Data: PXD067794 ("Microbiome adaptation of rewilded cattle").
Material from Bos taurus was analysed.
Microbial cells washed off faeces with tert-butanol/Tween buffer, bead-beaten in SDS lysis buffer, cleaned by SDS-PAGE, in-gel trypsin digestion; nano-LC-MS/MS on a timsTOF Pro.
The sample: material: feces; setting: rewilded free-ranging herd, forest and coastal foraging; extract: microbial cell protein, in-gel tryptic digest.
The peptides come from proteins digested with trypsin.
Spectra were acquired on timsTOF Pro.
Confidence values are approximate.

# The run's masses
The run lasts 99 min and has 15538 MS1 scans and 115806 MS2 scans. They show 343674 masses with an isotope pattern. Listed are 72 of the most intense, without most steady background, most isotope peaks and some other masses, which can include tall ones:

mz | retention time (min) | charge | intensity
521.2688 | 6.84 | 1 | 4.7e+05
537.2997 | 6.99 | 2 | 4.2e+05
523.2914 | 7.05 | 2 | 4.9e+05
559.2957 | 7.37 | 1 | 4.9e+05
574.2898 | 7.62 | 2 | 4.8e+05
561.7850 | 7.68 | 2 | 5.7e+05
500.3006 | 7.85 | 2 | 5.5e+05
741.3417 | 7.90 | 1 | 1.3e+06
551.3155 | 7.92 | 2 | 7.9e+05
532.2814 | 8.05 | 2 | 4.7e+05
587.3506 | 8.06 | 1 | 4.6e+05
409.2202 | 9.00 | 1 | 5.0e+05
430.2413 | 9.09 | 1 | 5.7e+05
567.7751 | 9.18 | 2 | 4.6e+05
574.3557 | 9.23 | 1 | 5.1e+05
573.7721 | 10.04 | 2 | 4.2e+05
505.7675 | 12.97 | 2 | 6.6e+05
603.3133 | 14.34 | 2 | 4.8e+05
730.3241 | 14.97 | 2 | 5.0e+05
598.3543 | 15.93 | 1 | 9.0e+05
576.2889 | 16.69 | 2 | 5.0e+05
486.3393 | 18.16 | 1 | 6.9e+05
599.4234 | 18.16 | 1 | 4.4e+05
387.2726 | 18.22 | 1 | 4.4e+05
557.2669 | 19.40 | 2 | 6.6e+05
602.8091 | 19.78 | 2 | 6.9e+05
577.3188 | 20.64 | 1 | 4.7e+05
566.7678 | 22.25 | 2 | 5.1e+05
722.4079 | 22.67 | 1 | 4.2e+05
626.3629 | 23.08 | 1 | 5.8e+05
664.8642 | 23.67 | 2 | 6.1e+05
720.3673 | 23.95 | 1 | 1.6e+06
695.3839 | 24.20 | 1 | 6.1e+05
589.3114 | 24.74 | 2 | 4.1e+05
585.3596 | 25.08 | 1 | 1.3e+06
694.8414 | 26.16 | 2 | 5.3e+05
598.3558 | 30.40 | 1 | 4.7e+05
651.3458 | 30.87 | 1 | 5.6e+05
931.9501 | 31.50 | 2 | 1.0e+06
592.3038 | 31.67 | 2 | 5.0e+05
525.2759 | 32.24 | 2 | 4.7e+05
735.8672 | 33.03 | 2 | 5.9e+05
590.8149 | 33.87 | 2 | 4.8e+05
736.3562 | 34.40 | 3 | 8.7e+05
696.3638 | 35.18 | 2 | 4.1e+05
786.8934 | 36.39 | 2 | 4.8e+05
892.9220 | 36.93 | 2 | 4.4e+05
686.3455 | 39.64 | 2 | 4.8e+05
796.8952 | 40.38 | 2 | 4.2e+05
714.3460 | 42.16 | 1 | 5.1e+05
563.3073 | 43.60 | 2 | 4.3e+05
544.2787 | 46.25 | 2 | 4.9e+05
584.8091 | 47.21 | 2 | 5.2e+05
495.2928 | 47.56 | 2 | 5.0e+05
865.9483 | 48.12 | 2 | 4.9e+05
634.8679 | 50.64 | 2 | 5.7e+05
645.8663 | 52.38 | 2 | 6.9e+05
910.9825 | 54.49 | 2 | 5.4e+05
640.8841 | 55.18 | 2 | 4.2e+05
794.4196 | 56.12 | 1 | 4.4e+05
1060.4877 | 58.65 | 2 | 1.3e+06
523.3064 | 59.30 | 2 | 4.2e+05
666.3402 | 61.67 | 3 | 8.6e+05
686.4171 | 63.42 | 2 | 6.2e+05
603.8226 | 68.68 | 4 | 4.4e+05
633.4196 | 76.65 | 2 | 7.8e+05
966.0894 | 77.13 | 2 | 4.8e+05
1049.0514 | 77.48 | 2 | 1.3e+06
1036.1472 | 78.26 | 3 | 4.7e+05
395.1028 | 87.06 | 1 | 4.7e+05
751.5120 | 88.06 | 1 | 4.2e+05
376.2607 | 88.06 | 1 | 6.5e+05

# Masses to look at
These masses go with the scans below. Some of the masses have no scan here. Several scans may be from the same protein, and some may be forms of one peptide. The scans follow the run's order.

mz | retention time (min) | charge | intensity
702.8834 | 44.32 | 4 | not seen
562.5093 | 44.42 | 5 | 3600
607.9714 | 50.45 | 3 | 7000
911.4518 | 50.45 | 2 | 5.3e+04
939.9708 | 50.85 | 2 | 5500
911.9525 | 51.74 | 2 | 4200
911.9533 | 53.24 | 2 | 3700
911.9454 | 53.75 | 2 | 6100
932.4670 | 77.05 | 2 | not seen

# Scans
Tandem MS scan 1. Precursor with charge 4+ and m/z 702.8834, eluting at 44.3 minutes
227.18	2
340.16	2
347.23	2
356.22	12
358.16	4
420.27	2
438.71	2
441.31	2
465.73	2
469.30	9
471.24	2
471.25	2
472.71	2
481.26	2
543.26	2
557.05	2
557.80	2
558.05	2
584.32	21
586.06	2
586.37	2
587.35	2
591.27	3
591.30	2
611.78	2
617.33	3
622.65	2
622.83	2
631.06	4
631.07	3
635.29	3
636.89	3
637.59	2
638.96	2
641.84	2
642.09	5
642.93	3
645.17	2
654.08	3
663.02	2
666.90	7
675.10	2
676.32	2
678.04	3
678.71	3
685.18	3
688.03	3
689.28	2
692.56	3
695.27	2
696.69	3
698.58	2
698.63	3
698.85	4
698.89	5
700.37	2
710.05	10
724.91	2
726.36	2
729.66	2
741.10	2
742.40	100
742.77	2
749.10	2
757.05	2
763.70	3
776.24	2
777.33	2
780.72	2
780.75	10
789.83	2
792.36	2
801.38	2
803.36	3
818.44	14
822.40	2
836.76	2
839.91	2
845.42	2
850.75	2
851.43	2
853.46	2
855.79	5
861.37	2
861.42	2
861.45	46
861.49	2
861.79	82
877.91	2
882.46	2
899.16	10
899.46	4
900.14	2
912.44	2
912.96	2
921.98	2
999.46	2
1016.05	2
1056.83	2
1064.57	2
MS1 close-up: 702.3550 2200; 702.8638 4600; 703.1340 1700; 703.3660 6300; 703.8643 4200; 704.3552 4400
What each peak is: y3 +TVK = 347.23, y12^2 = 666.90, y18^2 = 1016.05, y19^2 +P = 1064.57, y19^3 = 710.05, y20^3 +P = 742.40, y21^3 +D = 780.75, y22^3 +L = 818.44, y23^3 +E = 861.45, y24^3 +L = 899.16, b2 +LL = 227.18, b3 +E = 356.22, b4 +L = 469.30, b5 +D = 584.32, b18^3 = 678.04, a4 = 441.31, prec-NH3^4 = 698.63, ELD internal = 358.16, y23^3 M+1 = 861.79
Candidate: LLELDPPPKDNEDLGTRKPVSFTVK, probability 0.90

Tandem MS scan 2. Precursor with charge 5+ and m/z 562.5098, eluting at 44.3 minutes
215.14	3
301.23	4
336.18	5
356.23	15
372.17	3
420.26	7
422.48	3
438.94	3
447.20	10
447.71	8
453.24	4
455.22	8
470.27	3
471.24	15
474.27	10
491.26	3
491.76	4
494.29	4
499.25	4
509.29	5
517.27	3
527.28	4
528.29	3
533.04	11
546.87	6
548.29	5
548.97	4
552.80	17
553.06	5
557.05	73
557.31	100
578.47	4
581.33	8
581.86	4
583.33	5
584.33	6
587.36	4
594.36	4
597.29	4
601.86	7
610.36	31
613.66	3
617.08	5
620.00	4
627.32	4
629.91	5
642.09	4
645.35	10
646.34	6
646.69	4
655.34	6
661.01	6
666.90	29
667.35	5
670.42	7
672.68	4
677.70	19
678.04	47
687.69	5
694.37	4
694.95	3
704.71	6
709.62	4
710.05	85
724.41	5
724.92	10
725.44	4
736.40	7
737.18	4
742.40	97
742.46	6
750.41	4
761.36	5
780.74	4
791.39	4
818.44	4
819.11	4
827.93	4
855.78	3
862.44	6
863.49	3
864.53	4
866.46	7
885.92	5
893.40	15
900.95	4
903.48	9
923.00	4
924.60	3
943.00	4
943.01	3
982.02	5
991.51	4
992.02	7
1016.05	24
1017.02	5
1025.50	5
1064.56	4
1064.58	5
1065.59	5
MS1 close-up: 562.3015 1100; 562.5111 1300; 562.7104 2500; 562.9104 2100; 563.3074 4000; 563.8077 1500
The same neutral mass as scan 1, in a different charge state and at about the same time. Shared peaks include scan 1's b18^3, y12^2, y18^2, y19^2, y19^3, y20^3, y21^3 and y22^3.
What each peak is: y4 = 494.29, y5 +S = 581.33, y10^2 = 581.86, y11^2 +G = 610.36, y12^2 +L = 666.90, y13^2 +D = 724.41, y16^2 +DNE = 903.48, y17^3 +K = 645.35, y18^2 +P = 1016.05, y18^3 = 677.70, y19^2 +P = 1064.58, y19^3 = 710.05, y20^3 +P = 742.40, y21^3 +D = 780.74, y22^3 +L = 818.44, y23^5 +E = 517.27, b5 = 584.33, b18^3 = 678.04, y11-NH3^2 = 601.86, PPPK internal = 420.26, ELDP internal = 455.22, LELD internal = 471.24
Candidate: LLELDPPPKDNEDLGTRKPVSFTVK, probability 0.99

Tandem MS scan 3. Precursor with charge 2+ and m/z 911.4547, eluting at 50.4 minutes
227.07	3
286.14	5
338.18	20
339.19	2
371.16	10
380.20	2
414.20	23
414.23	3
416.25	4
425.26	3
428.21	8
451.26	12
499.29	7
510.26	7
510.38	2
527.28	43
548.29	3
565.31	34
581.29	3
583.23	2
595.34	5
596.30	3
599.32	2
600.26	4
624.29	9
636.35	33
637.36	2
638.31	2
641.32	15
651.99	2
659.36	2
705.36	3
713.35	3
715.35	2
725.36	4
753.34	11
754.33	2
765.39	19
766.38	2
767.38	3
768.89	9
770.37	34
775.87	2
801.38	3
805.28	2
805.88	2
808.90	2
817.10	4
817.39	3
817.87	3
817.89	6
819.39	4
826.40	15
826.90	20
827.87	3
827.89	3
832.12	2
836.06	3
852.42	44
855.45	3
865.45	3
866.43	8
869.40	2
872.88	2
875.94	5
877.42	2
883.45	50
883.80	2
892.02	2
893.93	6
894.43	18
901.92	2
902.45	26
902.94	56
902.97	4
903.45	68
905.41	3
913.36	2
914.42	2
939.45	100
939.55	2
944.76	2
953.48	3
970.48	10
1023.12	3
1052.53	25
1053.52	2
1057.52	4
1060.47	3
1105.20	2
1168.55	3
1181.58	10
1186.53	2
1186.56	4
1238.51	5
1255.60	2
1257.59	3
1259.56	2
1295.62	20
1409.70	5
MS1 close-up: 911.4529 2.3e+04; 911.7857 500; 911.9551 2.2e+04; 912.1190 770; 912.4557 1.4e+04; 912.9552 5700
What each peak is: y2 +YR = 338.18, y3 +L = 451.26, y4 +N = 565.31, y5 +A = 636.35, y6 +E = 765.39, y7 +S = 852.42, y8 +S = 939.45, y9 +L = 1052.53, y10 +E = 1181.58, y11 +N = 1295.62, y13^2 +QL = 768.89, y14^2 +D = 826.40, y15^2 +V = 875.94, b3 +AVD = 286.14, b4 +Q = 414.20, b5 +L = 527.28, b6 +N = 641.32, b7 +E = 770.37, b8 +L = 883.45, b9 +S = 970.48, b10 +S = 1057.52, b11 +E = 1186.56, b12 +A = 1257.59, y14-H2O^2 = 817.39, y14-NH3^2 = 817.89, b5-NH3 = 510.26, b7-NH3 = 753.34, b8-H2O = 865.45, b8-NH3 = 866.43, b11-H2O = 1168.55, a5 = 499.29, prec-H2O^2 = 902.45, prec-NH3^2 = 902.94, EANL internal = 428.21, y14^2 M+1 = 826.90, prec-NH3^2 M+1 = 903.45
Candidate: AVDQLNELSSEANLYR, probability 0.99

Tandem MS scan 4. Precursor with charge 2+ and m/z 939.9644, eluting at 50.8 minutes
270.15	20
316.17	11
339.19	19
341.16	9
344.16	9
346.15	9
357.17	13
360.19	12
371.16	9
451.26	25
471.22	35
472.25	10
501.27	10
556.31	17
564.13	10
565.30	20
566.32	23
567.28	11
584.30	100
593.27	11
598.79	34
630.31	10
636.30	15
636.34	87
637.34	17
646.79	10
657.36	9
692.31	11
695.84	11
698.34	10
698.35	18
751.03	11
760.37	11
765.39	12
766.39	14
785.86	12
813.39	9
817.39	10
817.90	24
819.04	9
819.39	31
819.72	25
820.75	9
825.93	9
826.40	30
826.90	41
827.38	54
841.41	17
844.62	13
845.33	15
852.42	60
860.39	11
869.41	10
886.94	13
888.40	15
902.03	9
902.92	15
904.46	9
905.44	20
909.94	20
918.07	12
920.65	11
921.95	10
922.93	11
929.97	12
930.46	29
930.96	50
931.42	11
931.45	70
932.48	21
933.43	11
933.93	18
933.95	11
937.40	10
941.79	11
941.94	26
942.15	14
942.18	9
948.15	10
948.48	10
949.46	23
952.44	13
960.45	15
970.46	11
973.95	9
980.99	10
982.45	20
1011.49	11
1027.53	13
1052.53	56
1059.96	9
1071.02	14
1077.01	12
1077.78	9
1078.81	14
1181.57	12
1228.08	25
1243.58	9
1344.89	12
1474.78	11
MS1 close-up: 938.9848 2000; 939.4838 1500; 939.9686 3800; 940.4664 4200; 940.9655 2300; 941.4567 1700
Against scan 3, this peptide measures about 57.02 Da heavier. Recurring here: scan 3's y3, y4, y5, y6, y7, y9, y10 and y14^2. Shifted by that mass: scan 3's b4 to 471.22, b5 to 584.30, b6 to 698.34, b7 to 827.38, b11 to 1243.58.
What each peak is: y3 +LYR = 451.26, y4 +N = 565.30, y5 +A = 636.34, y6 +E = 765.39, y7 +S = 852.42, y9 +LS = 1052.53, y10 +E = 1181.57, y14^2 = 826.40, b4 = 471.22, b5 +L = 584.30, b6 +N = 698.34, b7 +E = 827.38, b11 = 1243.58, y12-H2O^2 = 695.84, y13-NH3^2 = 760.37, y14-H2O^2 = 817.39, prec-H2O^2 = 930.96, prec-NH3^2 = 931.45, DQL internal = 357.17, y14^2 M+1 = 826.90
Candidate: (+57.02)-AVDQLNELSSEANLYR, probability 0.75

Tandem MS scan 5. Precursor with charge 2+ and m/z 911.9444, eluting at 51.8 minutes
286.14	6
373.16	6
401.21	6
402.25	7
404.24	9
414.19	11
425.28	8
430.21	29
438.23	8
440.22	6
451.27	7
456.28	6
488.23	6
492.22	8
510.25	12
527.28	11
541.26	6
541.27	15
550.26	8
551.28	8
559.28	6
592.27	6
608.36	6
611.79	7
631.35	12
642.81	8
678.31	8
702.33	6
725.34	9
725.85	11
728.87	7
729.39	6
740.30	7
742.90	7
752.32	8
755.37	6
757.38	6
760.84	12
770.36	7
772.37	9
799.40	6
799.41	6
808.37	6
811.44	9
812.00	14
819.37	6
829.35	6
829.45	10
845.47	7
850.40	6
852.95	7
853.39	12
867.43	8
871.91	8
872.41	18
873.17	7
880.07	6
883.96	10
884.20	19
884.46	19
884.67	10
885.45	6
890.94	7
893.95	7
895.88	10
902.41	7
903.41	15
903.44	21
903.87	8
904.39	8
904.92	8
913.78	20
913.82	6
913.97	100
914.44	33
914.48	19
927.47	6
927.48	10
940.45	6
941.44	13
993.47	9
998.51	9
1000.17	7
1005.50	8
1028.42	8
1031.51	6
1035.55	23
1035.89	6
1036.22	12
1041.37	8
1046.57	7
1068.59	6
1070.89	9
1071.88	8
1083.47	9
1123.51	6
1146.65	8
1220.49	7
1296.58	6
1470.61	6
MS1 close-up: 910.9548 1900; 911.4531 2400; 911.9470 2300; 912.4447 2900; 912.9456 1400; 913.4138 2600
Against scan 3, the neutral mass is about 0.98 Da heavier. The peaks in common include that scan's b3, b4, b5, b7 and y3. Shifted by that mass: scan 3's y7 to 853.39, y8 to 940.45, y11 to 1296.58.
What each peak is: y3 +LYR = 451.27, y7 = 853.39, y8 +S = 940.45, y11 +NEL = 1296.58, b3 +AVD = 286.14, b4 +Q = 414.19, b5 +L = 527.28, b7 +NE = 770.36, y13-NH3^2 = 760.84, y15-H2O^2 = 867.43, b5-NH3 = 510.25, prec-NH3^2 = 903.44
Candidate: AVDQLNELSSEAN(+0.98)LYR, probability 0.70

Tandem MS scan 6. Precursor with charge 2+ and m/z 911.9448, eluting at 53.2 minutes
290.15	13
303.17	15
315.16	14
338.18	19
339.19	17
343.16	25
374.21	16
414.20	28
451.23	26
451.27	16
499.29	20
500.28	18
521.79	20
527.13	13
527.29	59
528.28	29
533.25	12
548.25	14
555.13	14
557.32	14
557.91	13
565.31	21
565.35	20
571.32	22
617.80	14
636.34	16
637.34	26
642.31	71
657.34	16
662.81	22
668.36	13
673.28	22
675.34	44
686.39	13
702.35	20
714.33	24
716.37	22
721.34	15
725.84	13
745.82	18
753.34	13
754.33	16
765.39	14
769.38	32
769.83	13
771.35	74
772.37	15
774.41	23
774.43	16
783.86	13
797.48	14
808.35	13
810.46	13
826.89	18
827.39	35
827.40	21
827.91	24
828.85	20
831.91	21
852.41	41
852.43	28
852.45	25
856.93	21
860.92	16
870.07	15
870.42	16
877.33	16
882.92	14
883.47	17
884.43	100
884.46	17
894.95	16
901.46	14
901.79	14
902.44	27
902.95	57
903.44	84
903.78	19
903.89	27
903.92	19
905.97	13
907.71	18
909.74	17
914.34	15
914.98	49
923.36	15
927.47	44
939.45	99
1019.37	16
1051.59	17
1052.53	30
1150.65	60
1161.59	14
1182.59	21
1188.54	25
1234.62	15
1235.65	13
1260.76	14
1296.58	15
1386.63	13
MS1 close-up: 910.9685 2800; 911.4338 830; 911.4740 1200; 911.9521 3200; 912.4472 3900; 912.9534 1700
Relative to scan 3, this peptide measures about 0.98 Da heavier. Shared peaks include scan 3's y2, y3, y4, y5, y6, y7, y8 and y9. Moved by the same mass, divided by the ion's charge: that scan's b6 to 642.31, b7 to 771.35, b8 to 884.43, y13^2 to 769.38, y14^2 to 826.89.
What each peak is: y2 +YR = 338.18, y3 +L = 451.27, y4 +N = 565.31, y5 +A = 636.34, y6 +E = 765.39, y7 +S = 852.41, y8 +S = 939.45, y9 +L = 1052.53, y13^2 = 769.38, y14^2 +D = 826.89, b4 = 414.20, b5 +L = 527.29, b6 +N(+0.98) = 642.31, b7 +E = 771.35, b8 +L = 884.43, b7-H2O = 753.34, b7-NH3 = 754.33, a5 = 499.29, prec-H2O^2 = 902.95, prec-NH3^2 = 903.44, VDQ internal = 343.16, y14^2 M+1 = 827.39
Candidate: AVDQLN(+0.98)ELSSEANLYR, probability 0.95

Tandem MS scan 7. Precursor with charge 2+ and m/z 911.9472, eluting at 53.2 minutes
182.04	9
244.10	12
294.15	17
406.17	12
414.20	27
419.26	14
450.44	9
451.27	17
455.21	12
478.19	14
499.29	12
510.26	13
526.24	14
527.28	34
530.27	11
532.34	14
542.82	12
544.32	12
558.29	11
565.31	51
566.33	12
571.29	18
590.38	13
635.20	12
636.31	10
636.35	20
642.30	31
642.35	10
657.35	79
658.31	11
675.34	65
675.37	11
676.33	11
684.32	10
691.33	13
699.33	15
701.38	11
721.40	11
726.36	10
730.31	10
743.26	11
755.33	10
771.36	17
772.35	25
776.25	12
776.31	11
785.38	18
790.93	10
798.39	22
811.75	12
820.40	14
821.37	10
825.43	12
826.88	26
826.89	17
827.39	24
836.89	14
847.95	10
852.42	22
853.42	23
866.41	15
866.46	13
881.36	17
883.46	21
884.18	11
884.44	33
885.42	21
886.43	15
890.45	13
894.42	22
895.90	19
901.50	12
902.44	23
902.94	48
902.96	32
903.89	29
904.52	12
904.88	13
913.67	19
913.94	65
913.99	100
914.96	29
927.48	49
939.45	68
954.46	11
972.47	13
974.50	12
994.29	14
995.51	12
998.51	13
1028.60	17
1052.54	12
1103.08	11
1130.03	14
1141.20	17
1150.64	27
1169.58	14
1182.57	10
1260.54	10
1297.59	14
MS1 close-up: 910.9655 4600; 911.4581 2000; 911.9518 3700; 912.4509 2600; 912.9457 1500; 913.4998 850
Same precursor as scan 6 and at about the same time. Recurring here: that scan's b8, y3, y4, y5, y7, y8, y9 and y14^2.
What each peak is: y3 +LYR = 451.27, y4 +N = 565.31, y5 +A = 636.35, y7 +SE = 852.42, y8 +S = 939.45, y9 +L = 1052.54, y14^2 = 826.89, b4 = 414.20, b5 +L = 527.28, b6 +N(+0.98) = 642.30, b7 +E = 771.36, b8 +L = 884.44, b5-NH3 = 510.26, a5 = 499.29, prec-H2O^2 = 902.94, y14^2 M+1 = 827.39, y7 M+1 = 853.42
Candidate: AVDQLN(+0.98)ELSSEANLYR, probability 0.90

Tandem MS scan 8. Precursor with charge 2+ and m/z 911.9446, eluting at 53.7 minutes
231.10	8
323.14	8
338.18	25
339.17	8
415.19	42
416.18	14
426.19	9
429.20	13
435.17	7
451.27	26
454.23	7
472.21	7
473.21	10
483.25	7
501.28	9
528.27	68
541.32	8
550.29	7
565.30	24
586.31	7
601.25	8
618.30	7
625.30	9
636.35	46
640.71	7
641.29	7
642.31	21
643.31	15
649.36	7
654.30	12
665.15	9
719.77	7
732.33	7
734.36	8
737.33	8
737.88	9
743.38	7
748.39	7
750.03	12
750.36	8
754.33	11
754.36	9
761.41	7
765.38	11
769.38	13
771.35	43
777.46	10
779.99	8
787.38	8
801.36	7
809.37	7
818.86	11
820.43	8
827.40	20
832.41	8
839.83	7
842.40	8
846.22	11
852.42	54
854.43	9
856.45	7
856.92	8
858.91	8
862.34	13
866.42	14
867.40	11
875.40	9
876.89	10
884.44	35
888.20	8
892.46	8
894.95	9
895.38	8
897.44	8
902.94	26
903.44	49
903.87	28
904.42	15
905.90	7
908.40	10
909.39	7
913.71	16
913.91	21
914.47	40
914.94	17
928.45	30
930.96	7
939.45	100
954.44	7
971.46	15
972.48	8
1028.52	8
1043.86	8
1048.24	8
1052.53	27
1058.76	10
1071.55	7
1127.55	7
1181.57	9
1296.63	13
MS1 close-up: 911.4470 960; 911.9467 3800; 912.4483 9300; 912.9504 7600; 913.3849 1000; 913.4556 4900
The same precursor as scan 6 and at about the same time. A modification may sit on another residue here, which would move the fragments between the two sites. Recurring here: that scan's y3, y4, y5, y6, y7, y8, y9 and y13^2.
What each peak is: y2 +YR = 338.18, y3 +L = 451.27, y4 +N = 565.30, y5 +A = 636.35, y6 +E = 765.38, y7 +S = 852.42, y8 +S = 939.45, y9 +L = 1052.53, y10 +E = 1181.57, y13^2 +Q(+0.98)LN = 769.38, b4 = 415.19, b5 +L = 528.27, b6 +N = 642.31, b7 +E = 771.35, b8 +L = 884.44, b9 +S = 971.46, b7-NH3 = 754.33, b8-H2O = 866.42, b8-NH3 = 867.40, b9-NH3 = 954.44, a8 = 856.45, prec-H2O^2 = 902.94, prec-NH3^2 = 903.44
Candidate: AVDQ(+0.98)LNELSSEANLYR, probability 0.98

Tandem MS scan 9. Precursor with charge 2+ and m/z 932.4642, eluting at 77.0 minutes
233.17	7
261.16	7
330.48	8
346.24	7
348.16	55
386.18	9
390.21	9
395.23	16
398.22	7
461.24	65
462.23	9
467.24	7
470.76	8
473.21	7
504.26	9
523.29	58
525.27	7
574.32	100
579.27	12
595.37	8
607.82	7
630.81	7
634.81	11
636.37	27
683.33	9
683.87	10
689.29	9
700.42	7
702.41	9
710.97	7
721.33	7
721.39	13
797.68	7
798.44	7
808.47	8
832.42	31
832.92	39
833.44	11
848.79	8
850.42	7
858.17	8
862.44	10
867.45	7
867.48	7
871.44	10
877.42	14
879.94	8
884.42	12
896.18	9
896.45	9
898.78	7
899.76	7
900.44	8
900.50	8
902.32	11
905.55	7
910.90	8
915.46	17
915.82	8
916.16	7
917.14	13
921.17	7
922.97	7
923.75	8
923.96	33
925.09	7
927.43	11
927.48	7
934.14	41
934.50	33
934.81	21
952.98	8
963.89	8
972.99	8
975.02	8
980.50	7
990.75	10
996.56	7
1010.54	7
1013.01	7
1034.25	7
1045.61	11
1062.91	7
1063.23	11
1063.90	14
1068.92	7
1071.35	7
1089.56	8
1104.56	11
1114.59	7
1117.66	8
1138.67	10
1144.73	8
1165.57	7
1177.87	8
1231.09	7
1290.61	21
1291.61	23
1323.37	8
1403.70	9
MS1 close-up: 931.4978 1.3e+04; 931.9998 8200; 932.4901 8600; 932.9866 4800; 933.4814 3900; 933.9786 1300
What each peak is: y3 +FTK = 395.23, y5 +GA = 523.29, y6 +L = 636.37, y9 +NTE = 980.50, y11 +FM(+31.99) = 1290.61, y12 +I = 1403.70, y14^2 +FL = 832.42, b3 +AEF = 348.16, b4 +L = 461.24, b5 +I = 574.32, b6 +F = 721.39, b7 +M(+31.99) = 884.42, prec-NH3^2 = 923.96, y14^2 M+1 = 832.92, y11 M+1 = 1291.61
Candidate: AEFLIFM(+31.99)NTELGAFTK, probability 0.90

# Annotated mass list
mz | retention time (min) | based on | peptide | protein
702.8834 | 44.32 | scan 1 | LLELDPPPKDNEDLGTRKPVSFTVK | CATHL4
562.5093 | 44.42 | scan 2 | LLELDPPPKDNEDLGTRKPVSFTVK | CATHL4
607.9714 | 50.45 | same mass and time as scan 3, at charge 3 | AVDQLNELSSEANLYR | CATHL4
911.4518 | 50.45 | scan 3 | AVDQLNELSSEANLYR | CATHL4
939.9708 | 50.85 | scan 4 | (+57.02)-AVDQLNELSSEANLYR (uncertain) | CATHL4, if the peptide is right
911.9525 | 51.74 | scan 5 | AVDQLNELSSEAN(+0.98)LYR (uncertain) | CATHL4, if the peptide is right
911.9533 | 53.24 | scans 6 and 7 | AVDQLN(+0.98)ELSSEANLYR | CATHL4
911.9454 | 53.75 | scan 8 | AVDQ(+0.98)LNELSSEANLYR | CATHL4
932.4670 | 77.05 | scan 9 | AEFLIFM(+31.99)NTELGAFTK | S100A11

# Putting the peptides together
- Scans 1, 2, 3, 6, 7 and 8: 2 peptides of Cathelicidin-4 (CATHL4, P33046). These scans cover residues 41-81 of its 144 residues. Scans 4 and 5 may belong here too.